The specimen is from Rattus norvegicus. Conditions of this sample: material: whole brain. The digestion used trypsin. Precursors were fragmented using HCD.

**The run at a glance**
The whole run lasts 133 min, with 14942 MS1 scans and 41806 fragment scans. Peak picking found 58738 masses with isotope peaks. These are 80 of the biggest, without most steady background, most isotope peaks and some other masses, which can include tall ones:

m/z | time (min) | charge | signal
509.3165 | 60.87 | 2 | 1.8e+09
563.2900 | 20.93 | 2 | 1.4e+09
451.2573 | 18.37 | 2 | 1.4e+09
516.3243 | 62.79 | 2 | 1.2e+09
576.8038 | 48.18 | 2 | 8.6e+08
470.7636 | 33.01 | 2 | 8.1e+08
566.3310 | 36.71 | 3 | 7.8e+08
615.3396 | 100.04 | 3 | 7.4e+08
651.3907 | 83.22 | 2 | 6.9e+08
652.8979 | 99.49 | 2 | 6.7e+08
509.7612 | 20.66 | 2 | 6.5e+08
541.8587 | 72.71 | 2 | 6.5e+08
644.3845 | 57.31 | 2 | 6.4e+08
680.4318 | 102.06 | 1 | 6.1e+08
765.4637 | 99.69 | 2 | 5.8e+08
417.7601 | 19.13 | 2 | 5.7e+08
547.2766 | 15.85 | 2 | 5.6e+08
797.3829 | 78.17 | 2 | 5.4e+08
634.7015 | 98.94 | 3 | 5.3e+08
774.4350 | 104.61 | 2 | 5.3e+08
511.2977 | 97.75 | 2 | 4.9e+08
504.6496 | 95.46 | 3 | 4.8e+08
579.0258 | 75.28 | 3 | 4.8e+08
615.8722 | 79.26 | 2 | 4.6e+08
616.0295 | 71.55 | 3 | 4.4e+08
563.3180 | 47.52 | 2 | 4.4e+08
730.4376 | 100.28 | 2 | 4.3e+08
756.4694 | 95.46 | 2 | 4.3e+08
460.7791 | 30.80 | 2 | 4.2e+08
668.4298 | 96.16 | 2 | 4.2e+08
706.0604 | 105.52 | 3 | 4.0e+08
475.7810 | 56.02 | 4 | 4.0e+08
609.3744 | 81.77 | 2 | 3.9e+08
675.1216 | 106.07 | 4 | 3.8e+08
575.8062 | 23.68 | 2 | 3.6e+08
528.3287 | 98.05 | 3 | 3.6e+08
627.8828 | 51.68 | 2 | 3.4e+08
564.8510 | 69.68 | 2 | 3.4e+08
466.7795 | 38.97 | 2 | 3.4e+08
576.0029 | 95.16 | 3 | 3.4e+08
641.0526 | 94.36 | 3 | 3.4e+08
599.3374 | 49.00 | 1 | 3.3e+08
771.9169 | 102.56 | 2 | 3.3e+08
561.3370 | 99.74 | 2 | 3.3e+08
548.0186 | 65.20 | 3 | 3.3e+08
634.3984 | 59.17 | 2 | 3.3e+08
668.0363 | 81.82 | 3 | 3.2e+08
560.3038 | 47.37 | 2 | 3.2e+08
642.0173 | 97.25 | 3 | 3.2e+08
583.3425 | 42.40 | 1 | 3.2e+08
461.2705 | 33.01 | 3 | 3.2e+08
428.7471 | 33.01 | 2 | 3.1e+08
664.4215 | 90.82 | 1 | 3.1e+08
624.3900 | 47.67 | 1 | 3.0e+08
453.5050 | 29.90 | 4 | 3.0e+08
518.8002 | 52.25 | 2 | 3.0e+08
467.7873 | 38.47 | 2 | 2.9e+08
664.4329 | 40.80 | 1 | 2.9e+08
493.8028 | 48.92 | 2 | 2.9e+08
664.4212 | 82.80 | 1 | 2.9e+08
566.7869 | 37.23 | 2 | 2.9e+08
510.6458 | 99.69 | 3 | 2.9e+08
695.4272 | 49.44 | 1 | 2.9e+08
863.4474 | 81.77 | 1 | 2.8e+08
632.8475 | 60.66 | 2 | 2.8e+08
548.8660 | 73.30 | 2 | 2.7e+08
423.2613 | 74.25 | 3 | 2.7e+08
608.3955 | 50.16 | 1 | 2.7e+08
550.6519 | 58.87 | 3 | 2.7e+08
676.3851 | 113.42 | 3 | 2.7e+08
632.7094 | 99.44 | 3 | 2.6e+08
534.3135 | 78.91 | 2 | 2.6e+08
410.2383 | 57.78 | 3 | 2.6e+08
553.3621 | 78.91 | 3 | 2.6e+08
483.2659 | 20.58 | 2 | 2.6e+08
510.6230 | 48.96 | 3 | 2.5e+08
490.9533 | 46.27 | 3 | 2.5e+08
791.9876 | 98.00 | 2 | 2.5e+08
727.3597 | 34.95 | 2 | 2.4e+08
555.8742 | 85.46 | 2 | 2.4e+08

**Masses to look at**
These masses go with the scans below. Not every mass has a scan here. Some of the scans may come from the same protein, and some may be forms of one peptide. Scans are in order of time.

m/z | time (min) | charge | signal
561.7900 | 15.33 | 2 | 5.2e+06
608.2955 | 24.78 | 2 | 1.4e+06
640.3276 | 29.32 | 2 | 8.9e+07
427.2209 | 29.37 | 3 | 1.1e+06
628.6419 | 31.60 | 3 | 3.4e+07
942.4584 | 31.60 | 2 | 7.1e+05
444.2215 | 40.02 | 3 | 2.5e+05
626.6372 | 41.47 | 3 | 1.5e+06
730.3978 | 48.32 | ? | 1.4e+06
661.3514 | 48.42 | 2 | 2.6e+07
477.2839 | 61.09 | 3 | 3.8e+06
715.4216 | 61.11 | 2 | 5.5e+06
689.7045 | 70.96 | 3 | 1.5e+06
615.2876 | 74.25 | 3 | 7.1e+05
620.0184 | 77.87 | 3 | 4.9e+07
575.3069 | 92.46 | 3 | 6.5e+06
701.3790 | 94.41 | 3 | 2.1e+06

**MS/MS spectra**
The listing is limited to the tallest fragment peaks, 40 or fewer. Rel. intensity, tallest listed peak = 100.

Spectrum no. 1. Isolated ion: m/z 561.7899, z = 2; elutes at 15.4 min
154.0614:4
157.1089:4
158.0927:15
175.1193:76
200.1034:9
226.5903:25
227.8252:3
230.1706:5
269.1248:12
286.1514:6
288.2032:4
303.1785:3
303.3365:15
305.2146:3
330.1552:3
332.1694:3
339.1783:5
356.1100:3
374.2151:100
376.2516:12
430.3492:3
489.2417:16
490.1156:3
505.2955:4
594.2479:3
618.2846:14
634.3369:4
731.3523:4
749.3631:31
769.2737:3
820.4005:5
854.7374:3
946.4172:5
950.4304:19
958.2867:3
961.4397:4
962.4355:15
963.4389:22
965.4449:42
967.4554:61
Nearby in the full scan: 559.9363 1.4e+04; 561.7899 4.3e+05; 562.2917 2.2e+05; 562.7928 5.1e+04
Interpreted peaks: y1 +R (175.1193); y2 +Q (303.1785); y3 +A (374.2151); y4 +D (489.2417); y5 +E (618.2846); b1 +[+304.2071]-A (376.2516); b2 +E (505.2955); b3 +E (634.3369); b4 +D (749.3631); b5 +A (820.4005); y1-H2O (157.1089); y1-NH3 (158.0927); y2-NH3 (286.1514); b4-H2O (731.3523); internal-AQ (200.1034); intact tag (305.2146)
Interpretation: [+304.2071]-AEEDAQR
ID confidence: fairly confident, 95%
Other contenders: nothing close

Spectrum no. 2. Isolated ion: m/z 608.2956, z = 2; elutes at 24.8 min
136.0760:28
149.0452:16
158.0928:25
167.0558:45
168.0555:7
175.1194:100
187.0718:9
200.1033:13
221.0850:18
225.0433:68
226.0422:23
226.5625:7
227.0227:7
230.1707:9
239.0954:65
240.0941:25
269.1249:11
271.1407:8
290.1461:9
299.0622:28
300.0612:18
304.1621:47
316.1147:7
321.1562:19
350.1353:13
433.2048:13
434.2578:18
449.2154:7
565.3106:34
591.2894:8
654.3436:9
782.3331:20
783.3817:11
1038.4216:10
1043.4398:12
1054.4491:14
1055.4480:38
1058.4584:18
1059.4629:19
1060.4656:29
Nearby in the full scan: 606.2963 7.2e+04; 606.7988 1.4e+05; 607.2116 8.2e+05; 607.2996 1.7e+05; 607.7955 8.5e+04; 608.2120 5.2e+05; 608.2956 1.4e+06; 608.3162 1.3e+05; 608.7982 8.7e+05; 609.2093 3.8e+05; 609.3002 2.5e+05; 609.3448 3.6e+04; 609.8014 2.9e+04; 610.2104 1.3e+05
Interpreted peaks: y1 +R (175.1194); y2 +E (304.1621); y3 +E (433.2048); y6 +YGE (782.3331); b1 +[+304.2071]-E (434.2578); b3 +YG (654.3436); b4 +E (783.3817); y1-NH3 (158.0928); internal-GEE (316.1147); internal-YGE (350.1353); Imm-Y (136.0760)
Interpretation: [+304.2071]-EYGEEER
ID confidence: confident, 98%
Other contenders: nothing close

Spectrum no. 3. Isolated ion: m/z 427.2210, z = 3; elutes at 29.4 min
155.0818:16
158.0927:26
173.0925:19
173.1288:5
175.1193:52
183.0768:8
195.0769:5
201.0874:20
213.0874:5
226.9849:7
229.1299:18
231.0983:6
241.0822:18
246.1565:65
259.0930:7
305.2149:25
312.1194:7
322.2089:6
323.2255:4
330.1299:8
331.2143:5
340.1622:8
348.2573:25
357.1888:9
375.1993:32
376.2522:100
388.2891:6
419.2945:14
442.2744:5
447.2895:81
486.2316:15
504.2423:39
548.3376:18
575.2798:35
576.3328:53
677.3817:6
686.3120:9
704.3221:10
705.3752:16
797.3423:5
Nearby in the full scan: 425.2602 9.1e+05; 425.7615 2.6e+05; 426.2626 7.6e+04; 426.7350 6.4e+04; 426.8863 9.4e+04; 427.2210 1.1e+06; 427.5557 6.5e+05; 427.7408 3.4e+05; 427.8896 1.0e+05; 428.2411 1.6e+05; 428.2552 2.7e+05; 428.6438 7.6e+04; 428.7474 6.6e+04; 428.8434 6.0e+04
Interpreted peaks: y1 +R (175.1193); y2 +A (246.1565); y3 +E (375.1993); y4 +E (504.2423); y5 +A (575.2798); y6 +E (704.3221); b1 +[+304.2071]-A (376.2522); b2 +A (447.2895); b3 +E (576.3328); b4 +E (705.3752); y1-NH3 (158.0927); y2-NH3 (229.1299); y3-H2O (357.1888); y4-H2O (486.2316); y6-H2O (686.3120); a1 (348.2573); a2 (419.2945); a3 (548.3376); a4 (677.3817); internal-AE-CO (173.0925); internal-AE-H2O (183.0768); internal-AE (201.0874); internal-EE-CO (231.0983); internal-EE-H2O (241.0822); internal-EE (259.0930); internal-AEE-H2O (312.1194); internal-AEE (330.1299); intact tag (305.2149)
Interpretation: [+304.2071]-AAEEAEEAR
ID confidence: confident, 99%
Other contenders: nothing close

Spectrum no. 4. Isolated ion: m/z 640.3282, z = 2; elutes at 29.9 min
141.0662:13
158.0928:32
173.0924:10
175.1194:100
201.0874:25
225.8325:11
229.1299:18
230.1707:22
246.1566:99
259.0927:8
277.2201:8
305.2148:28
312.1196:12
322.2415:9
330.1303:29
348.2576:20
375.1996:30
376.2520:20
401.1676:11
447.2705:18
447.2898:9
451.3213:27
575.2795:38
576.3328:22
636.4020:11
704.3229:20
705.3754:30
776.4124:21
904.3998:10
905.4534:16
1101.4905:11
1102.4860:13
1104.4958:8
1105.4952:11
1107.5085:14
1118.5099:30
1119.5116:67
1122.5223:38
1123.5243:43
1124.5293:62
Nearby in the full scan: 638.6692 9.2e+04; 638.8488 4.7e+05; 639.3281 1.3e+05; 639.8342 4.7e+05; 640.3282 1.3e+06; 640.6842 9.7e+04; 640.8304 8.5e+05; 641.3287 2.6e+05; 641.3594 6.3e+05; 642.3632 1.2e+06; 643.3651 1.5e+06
The same neutral mass as scan 3, at another charge and at about the same time. The peaks in common include that scan's b2, b3, b4, y1, y2, y3, y5 and y6.
Interpreted peaks: y1 +R (175.1194); y2 +A (246.1566); y3 +E (375.1996); y5 +AE (575.2795); y6 +E (704.3229); y8 +AE (904.3998); b1 +[+304.2071]-A (376.2520); b2 +A (447.2898); b3 +E (576.3328); b4 +E (705.3754); b5 +A (776.4124); b6 +E (905.4534); y1-NH3 (158.0928); y2-NH3 (229.1299); a1 (348.2576); internal-AE-CO (173.0924); internal-AE (201.0874); internal-EE (259.0927); internal-AEE-H2O (312.1196); internal-AEE (330.1303); internal-AEEA (401.1676); intact tag (305.2148)
Interpretation: [+304.2071]-AAEEAEEAR
ID confidence: confident, 99%
Other contenders: nothing close

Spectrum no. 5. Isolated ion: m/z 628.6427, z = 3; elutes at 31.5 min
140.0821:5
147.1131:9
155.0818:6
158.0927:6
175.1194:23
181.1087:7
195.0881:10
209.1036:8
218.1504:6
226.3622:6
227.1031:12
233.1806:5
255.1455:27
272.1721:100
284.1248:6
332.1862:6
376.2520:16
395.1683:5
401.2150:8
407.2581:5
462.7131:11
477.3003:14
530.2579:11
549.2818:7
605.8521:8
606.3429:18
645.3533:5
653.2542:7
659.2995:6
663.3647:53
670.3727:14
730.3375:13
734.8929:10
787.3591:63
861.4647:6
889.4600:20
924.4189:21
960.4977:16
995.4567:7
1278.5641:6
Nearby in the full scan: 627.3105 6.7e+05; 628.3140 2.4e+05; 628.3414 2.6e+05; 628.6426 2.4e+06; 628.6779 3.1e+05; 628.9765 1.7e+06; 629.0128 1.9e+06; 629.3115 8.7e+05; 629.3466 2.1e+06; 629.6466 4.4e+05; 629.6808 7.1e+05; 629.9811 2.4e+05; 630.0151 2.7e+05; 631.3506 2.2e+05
Interpreted peaks: y1 +R (175.1194); y2 +P (272.1721); y3 +E (401.2150); y4 +E (530.2579); y5 +E (659.2995); y6 +A (730.3375); y7 +G (787.3591); y8 +H (924.4189); y8++ (462.7131); y9 +A (995.4567); y12 +GPE (1278.5641); b1 +[+304.2071]-A (376.2520); b2 +T (477.3003); b3 +E (606.3429); b4 +G (663.3647); b6 +PE (889.4600); b7 +A (960.4977); b8++ +H (549.2818); y1-NH3 (158.0927); y2-NH3 (255.1455); b4-H2O (645.3533); a6 (861.4647); internal-GP (155.0818); internal-AH-CO (181.1087); internal-HG (195.0881); internal-AH (209.1036); internal-PE (227.1031); internal-EGP (284.1248); internal-EAHG (395.1683)
Interpretation: [+304.2071]-ATEGPEAHGAEEEPR
ID confidence: confident, 99%
Other contenders: nothing close

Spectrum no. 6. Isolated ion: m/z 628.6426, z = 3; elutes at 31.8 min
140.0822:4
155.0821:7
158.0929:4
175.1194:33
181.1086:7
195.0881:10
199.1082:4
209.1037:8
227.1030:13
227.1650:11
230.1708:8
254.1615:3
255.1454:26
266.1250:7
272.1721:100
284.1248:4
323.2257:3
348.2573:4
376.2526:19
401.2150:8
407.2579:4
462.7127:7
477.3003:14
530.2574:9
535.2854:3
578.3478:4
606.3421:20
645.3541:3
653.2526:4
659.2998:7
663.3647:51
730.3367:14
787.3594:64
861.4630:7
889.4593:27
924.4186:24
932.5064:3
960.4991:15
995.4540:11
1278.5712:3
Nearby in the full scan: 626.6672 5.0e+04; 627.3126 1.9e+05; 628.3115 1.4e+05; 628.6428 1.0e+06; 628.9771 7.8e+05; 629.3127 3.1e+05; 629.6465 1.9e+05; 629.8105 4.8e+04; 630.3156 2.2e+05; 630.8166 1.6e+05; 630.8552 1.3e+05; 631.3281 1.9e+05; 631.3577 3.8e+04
Same precursor as scan 5 and at about the same time. Shared peaks include scan 5's y4, y5, y6, y7, y8, y8++, y9 and y12.
Interpreted peaks: y1 +R (175.1194); y2 +P (272.1721); y3 +E (401.2150); y4 +E (530.2574); y5 +E (659.2998); y6 +A (730.3367); y7 +G (787.3594); y8 +H (924.4186); y8++ (462.7127); y9 +A (995.4540); y12 +GPE (1278.5712); b1 +[+304.2071]-A (376.2526); b2 +T (477.3003); b3 +E (606.3421); b4 +G (663.3647); b6 +PE (889.4593); b7 +A (960.4991); y1-NH3 (158.0929); y2-H2O (254.1615); y2-NH3 (255.1454); b4-H2O (645.3541); a1 (348.2573); a3 (578.3478); a6 (861.4630); a7 (932.5064); internal-GP (155.0821); internal-AH-CO (181.1086); internal-HG (195.0881); internal-PE-CO (199.1082); internal-AH (209.1037); internal-PE (227.1030); internal-AHG (266.1250); internal-EGP (284.1248)
Interpretation: [+304.2071]-ATEGPEAHGAEEEPR
ID confidence: confident, 99%
Other contenders: nothing close

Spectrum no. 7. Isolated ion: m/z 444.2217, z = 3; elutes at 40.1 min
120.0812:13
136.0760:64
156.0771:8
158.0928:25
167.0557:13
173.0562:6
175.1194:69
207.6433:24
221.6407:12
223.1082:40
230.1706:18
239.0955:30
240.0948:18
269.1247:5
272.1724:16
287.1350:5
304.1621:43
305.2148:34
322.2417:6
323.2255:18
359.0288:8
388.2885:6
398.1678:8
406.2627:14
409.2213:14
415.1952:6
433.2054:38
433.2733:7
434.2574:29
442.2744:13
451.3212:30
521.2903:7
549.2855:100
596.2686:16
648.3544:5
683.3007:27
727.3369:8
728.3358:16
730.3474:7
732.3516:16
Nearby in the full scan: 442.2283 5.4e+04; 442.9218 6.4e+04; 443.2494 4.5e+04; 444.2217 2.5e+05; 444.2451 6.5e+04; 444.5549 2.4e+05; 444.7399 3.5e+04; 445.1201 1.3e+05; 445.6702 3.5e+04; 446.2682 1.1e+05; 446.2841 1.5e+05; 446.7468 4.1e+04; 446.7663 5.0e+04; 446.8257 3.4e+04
Interpreted peaks: y1 +R (175.1194); y2 +E (304.1621); y3 +E (433.2054); y4 +Y (596.2686); y5 +S (683.3007); b1 +[+304.2071]-E (434.2574); b2 +D (549.2855); b3 +V (648.3544); y1-NH3 (158.0928); y2-NH3 (287.1350); y3-H2O (415.1952); a1 (406.2627); a2 (521.2903); Imm-Y (136.0760); intact tag (305.2148)
Interpretation: [+304.2071]-EDVSYEER
ID confidence: confident, 99%
Other contenders: nothing close

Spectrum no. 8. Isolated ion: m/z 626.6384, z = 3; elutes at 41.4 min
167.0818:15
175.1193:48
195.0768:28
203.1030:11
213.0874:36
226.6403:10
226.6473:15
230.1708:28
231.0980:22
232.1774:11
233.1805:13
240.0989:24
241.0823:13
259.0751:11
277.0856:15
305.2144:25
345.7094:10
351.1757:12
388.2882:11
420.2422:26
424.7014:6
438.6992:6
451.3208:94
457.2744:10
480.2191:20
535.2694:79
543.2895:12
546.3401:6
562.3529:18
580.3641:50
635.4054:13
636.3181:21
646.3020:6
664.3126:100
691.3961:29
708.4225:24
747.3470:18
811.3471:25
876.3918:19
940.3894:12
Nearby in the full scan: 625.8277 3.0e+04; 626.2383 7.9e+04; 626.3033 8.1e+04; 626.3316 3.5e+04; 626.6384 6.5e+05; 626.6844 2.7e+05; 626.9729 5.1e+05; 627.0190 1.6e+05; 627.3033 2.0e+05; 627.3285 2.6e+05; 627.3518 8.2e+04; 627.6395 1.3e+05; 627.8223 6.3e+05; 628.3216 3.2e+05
Interpreted peaks: y1 +K[+304.2071] (451.3208); y2 +E (580.3641); y3 +Q (708.4225); b1 +[+304.2071]-D (420.2422); b2 +D (535.2694); b3 +E (664.3126); b4 +M[+15.9949] (811.3471); b5 +E (940.3894); y2-H2O (562.3529); y3-NH3 (691.3961); y3-H2O++ (345.7094); b3-H2O (646.3020); b4-CH4SO (747.3470); b5-CH4SO (876.3918); a3 (636.3181); internal-ET-CO (203.1030); internal-ET-H2O (213.0874); internal-ET (231.0980); internal-EM[+15.9949]-H2O (259.0751); internal-EM[+15.9949] (277.0856); intact tag (305.2144)
Interpretation: [+304.2071]-DDEM[+15.9949]ETEQEK[+304.2071]
ID confidence: confident, 99%
Other contenders: nothing close

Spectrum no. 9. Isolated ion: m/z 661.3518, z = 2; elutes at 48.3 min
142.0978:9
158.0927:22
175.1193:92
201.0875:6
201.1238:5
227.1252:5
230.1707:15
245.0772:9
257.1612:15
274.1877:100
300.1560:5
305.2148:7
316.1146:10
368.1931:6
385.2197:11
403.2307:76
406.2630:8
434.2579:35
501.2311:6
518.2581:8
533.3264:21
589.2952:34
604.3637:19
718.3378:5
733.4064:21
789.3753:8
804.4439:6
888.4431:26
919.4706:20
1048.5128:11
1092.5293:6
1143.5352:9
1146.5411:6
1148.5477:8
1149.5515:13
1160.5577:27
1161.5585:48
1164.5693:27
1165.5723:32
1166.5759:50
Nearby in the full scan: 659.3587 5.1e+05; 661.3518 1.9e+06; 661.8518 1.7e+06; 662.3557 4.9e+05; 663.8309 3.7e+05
Interpreted peaks: y1 +R (175.1193); y2 +V (274.1877); y3 +E (403.2307); y4 +D (518.2581); y5 +A (589.2952); y6 +E (718.3378); y7 +A (789.3753); y8 +V (888.4431); b1 +[+304.2071]-E (434.2579); b2 +V (533.3264); b3 +A (604.3637); b4 +E (733.4064); b5 +A (804.4439); b6 +D (919.4706); b7 +E (1048.5128); y1-NH3 (158.0927); y2-NH3 (257.1612); y3-H2O (385.2197); y4-NH3 (501.2311); a1 (406.2630); internal-AE (201.0875); internal-DE (245.0772); internal-VAE (300.1560); internal-EAD (316.1146); intact tag (305.2148)
Interpretation: [+304.2071]-EVAEADEVR
ID confidence: confident, 99%
Other contenders: nothing close

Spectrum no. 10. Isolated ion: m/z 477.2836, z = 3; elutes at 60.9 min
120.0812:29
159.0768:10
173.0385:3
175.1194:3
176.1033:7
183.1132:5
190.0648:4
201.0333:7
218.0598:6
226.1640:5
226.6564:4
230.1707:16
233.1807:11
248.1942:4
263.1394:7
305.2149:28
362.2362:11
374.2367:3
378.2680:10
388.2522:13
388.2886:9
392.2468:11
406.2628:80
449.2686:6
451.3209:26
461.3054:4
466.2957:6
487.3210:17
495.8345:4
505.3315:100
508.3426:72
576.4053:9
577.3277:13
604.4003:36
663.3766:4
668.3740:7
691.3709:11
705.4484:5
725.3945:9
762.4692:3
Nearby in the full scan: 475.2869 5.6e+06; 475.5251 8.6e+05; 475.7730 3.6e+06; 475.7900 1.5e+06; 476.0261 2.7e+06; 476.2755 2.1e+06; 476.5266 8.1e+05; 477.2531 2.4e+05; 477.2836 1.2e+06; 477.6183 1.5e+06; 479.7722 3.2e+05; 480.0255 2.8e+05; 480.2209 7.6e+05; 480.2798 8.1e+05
Interpreted peaks: y1 +K[+304.2071] (451.3209); y1++ (226.1640); y2 +G (508.3426); y3 +C[+57.0215] (668.3740); y4 +G (725.3945); b1 +[+304.2071]-T (406.2628); b2 +V (505.3315); b3 +V (604.4003); b4 +T (705.4484); b5 +G (762.4692); b2-H2O (487.3210); a1 (378.2680); a3 (576.4053); internal-TG (159.0768); internal-GC[+57.0215]-CO (190.0648); internal-GC[+57.0215] (218.0598); intact tag (305.2149)
Interpretation: [+304.2071]-TVVTGC[+57.0215]GK[+304.2071]
ID confidence: confident, 99%
Other contenders: nothing close

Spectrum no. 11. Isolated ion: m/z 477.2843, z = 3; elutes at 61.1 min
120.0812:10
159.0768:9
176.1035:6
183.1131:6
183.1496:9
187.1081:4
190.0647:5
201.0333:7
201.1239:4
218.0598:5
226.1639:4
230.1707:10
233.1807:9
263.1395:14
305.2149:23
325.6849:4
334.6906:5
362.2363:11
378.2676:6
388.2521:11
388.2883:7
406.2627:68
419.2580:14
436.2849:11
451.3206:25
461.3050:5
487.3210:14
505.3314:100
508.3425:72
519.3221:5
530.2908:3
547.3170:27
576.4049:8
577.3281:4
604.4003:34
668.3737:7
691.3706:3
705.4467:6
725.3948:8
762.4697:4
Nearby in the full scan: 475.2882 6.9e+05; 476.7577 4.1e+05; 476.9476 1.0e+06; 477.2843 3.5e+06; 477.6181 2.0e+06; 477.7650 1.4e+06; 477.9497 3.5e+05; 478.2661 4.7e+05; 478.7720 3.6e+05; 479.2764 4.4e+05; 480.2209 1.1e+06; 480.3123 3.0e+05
The same precursor as scan 10 and at about the same time. Recurring here: that scan's b3, b4, b5, y1, y1++, y2, y3 and y4.
Interpreted peaks: y1 +K[+304.2071] (451.3206); y1++ (226.1639); y2 +G (508.3425); y3 +C[+57.0215] (668.3737); y3++ (334.6906); y4 +G (725.3948); b1 +[+304.2071]-T (406.2627); b2 +V (505.3314); b3 +V (604.4003); b4 +T (705.4467); b5 +G (762.4697); b2-H2O (487.3210); a1 (378.2676); a3 (576.4049); internal-TG (159.0768); internal-VT-H2O (183.1131); internal-GC[+57.0215]-CO (190.0647); internal-VT (201.1239); internal-GC[+57.0215] (218.0598); intact tag (305.2149)
Interpretation: [+304.2071]-TVVTGC[+57.0215]GK[+304.2071]
ID confidence: confident, 99%
Other contenders: nothing close

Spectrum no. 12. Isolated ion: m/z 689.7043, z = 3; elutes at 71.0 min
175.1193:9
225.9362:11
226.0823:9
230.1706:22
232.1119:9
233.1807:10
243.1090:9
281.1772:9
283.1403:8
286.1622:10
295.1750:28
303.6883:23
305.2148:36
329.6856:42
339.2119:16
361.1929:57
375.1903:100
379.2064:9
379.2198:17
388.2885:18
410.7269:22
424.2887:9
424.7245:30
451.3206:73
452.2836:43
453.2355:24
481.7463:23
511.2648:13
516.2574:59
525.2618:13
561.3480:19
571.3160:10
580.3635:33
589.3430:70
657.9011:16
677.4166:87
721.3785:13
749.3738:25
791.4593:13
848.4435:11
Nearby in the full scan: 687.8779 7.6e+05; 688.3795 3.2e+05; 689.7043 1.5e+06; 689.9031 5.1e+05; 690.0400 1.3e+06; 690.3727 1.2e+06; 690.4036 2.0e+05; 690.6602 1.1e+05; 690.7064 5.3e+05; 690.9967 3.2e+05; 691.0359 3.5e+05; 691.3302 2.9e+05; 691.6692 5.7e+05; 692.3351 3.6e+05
Interpreted peaks: y1 +K[+304.2071] (451.3206); y2 +E (580.3635); y3 +P (677.4166); y3++ (339.2119); y4 +N (791.4593); b1 +[+304.2071]-F (452.2836); b2 +H (589.3430); b2++ (295.1750); b3 +C[+57.0215] (749.3738); b3++ (375.1903); b4 +V (848.4435); b4++ (424.7245); b5++ +G (453.2355); b6++ +G (481.7463); b7++ +S (525.2618); b7-H2O++ (516.2574); a1 (424.2887); a2 (561.3480); a3 (721.3785); internal-QN (243.1090); intact tag (305.2148)
Interpretation: [+304.2071]-FHC[+57.0215]VGGSVQNPEK[+304.2071]
ID confidence: confident, 99%
Other contenders: nothing close

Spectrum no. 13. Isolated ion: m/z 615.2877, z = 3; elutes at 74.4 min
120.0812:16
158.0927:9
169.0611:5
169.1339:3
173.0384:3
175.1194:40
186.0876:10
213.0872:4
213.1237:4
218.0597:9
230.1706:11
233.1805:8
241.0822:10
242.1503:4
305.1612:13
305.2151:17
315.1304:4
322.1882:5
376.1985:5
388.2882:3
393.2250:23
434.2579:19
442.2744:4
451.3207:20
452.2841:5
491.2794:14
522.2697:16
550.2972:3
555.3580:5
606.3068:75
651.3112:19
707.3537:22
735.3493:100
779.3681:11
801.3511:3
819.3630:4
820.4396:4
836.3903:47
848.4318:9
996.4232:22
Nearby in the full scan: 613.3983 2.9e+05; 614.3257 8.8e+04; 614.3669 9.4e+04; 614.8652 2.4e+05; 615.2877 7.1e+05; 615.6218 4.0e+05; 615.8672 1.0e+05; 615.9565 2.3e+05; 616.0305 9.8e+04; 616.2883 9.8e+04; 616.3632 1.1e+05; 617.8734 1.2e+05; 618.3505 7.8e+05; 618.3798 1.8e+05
Interpreted peaks: y1 +R (175.1194); y2 +F (322.1882); y3 +A (393.2250); y4 +E (522.2697); y5 +E (651.3112); y6 +Q (779.3681); y7 +G (836.3903); y8 +C[+57.0215] (996.4232); b1 +[+304.2071]-E (434.2579); b2 +G (491.2794); b3 +D (606.3068); b4 +E (735.3493); b5 +L (848.4318); y1-NH3 (158.0927); y2-NH3 (305.1612); y3-NH3 (376.1985); y7-NH3 (819.3630); a4 (707.3537); a5 (820.4396); internal-GQ (186.0876); internal-C[+57.0215]G (218.0597); internal-GQE (315.1304); Imm-F (120.0812); intact tag (305.2151)
Interpretation: [+304.2071]-EGDELC[+57.0215]GQEEAFR
ID confidence: confident, 99%
Other contenders: nothing close

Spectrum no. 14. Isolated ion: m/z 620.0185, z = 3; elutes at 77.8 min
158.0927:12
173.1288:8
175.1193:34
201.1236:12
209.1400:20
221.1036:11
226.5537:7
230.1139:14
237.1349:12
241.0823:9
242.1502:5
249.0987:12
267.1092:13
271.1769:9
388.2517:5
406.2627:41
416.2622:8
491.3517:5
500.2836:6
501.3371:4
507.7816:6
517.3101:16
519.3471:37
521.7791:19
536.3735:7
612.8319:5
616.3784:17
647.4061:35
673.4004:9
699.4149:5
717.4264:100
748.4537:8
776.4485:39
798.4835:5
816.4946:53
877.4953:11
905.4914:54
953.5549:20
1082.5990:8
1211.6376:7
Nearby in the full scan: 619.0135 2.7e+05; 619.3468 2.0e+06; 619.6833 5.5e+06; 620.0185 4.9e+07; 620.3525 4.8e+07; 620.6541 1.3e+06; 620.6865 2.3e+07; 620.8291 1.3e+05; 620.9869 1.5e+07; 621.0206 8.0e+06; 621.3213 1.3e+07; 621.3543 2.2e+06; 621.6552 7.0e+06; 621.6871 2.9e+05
Interpreted peaks: y1 +R (175.1193); y3 +QL (416.2622); y4 +T (517.3101); y5 +V (616.3784); y6 +T (717.4264); y7 +V (816.4946); y8 +H (953.5549); y9 +E (1082.5990); y10 +E (1211.6376); b1 +[+304.2071]-T (406.2627); b2 +L (519.3471); b3 +Q (647.4061); b4 +E (776.4485); b5 +E (905.4914); b6++ +H (521.7791); y1-NH3 (158.0927); y2-NH3 (271.1769); y4-NH3 (500.2836); y6-H2O (699.4149); y7-H2O (798.4835); b2-H2O (501.3371); b8-H2O++ (612.8319); a2 (491.3517); a4 (748.4537); a5 (877.4953); internal-VT-CO (173.1288); internal-VT (201.1236); internal-HV-CO (209.1400); internal-TQ (230.1139); internal-HV (237.1349); internal-LQ (242.1502); internal-EH-H2O (249.0987); internal-EH (267.1092)
Interpretation: [+304.2071]-TLQEEHVTVTQLR
ID confidence: confident, 99%
Other contenders: nothing close

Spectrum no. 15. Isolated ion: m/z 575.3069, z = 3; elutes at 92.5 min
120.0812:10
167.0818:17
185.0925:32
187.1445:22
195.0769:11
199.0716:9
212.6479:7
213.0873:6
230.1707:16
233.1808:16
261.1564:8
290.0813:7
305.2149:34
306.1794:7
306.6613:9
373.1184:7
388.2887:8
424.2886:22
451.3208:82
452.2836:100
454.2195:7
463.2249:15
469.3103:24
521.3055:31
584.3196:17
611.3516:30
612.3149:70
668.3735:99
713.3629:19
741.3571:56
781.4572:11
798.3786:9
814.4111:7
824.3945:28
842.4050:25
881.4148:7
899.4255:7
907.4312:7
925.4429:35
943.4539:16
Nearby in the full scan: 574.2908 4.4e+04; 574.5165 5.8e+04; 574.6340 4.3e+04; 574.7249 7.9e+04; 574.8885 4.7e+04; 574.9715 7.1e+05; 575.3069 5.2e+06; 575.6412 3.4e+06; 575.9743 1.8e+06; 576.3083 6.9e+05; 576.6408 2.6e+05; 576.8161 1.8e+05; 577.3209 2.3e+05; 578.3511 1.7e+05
Interpreted peaks: y1 +K[+304.2071] (451.3208); y2 +C[+57.0215] (611.3516); y2++ (306.1794); y3 +G (668.3735); y4 +I (781.4572); b1 +[+304.2071]-F (452.2836); b2 +C[+57.0215] (612.3149); b3 +E (741.3571); b4 +T (842.4050); b5 +T (943.4539); b4-H2O (824.3945); b5-H2O (925.4429); a1 (424.2886); a2 (584.3196); a3 (713.3629); a4 (814.4111); internal-C[+57.0215]E (290.0813); Imm-F (120.0812); intact tag (305.2149)
Interpretation: [+304.2071]-FC[+57.0215]ETTIGC[+57.0215]K[+304.2071]
ID confidence: confident, 99%
Other contenders: nothing close

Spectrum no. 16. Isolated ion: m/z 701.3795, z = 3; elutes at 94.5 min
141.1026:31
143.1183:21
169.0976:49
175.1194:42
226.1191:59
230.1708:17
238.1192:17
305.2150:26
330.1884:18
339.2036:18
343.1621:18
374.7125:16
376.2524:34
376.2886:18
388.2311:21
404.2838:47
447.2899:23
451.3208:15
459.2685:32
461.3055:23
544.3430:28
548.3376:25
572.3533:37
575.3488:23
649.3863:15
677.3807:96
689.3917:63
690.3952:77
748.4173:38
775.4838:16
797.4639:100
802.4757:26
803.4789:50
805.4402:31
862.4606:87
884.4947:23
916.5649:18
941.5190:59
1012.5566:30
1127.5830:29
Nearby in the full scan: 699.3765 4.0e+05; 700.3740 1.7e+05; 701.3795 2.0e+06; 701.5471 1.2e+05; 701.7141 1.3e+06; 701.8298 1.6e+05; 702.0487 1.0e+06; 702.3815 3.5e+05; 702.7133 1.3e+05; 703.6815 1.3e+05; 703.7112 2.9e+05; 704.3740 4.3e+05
Interpreted peaks: y1 +R (175.1194); y4 +AAA (388.2311); y5 +A (459.2685); y6 +L (572.3533); y8 +PQ (797.4639); y9 +S (884.4947); y10 +G (941.5190); y11 +A (1012.5566); y12 +D (1127.5830); b1 +[+304.2071]-V (404.2838); b2 +G (461.3055); b3 +S (548.3376); b4 +E (677.3807); b5 +A (748.4173); b6 +G (805.4402); b7 +G (862.4606); a1 (376.2886); a4 (649.3863); internal-PQ (226.1191); internal-PQL (339.2036); internal-GGLD (343.1621); intact tag (305.2150)
Interpretation: [+304.2071]-VGSEAGGLDAGSPQLAAAAR
ID confidence: confident, 99%
Other contenders: nothing close

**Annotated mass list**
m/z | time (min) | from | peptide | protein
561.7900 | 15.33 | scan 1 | [+304.2071]-AEEDAQR | Plec
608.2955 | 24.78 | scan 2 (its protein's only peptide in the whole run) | [+304.2071]-EYGEEER | Dnajc25 (rests on one peptide)
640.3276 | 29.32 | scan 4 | [+304.2071]-AAEEAEEAR | Plec
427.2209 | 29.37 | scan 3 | [+304.2071]-AAEEAEEAR | Plec
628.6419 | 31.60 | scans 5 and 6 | [+304.2071]-ATEGPEAHGAEEEPR | Slk
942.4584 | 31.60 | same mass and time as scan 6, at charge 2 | [+304.2071]-ATEGPEAHGAEEEPR | Slk
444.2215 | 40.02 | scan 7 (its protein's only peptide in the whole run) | [+304.2071]-EDVSYEER | Hebp1 (rests on one peptide)
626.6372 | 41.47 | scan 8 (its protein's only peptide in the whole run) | [+304.2071]-DDEM[+15.9949]ETEQEK[+304.2071] | Psme2 (rests on one peptide)
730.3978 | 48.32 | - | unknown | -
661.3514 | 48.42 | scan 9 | [+304.2071]-EVAEADEVR | Plec
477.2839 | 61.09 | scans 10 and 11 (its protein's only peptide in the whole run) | [+304.2071]-TVVTGC[+57.0215]GK[+304.2071] | Cd151 (rests on one peptide)
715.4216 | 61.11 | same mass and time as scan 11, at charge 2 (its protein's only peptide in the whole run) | [+304.2071]-TVVTGC[+57.0215]GK[+304.2071] | Cd151 (rests on one peptide)
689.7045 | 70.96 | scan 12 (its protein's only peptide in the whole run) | [+304.2071]-FHC[+57.0215]VGGSVQNPEK[+304.2071] | Pcsk2 (rests on one peptide)
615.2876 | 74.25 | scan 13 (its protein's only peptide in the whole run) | [+304.2071]-EGDELC[+57.0215]GQEEAFR | Nos1 (rests on one peptide)
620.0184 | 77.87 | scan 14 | [+304.2071]-TLQEEHVTVTQLR | Plec
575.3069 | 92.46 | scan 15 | [+304.2071]-FC[+57.0215]ETTIGC[+57.0215]K[+304.2071] | Gpd1
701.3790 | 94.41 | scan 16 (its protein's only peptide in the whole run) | [+304.2071]-VGSEAGGLDAGSPQLAAAAR | Mtrf1l (rests on one peptide)

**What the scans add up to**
- Scans 1, 3, 4, 9 and 14: 4 peptides of Plectin (Plec, P30427). These scans cover residues 1735-1747, 2229-2237, 2539-2545 and 3149-3157 of its 4687 residues.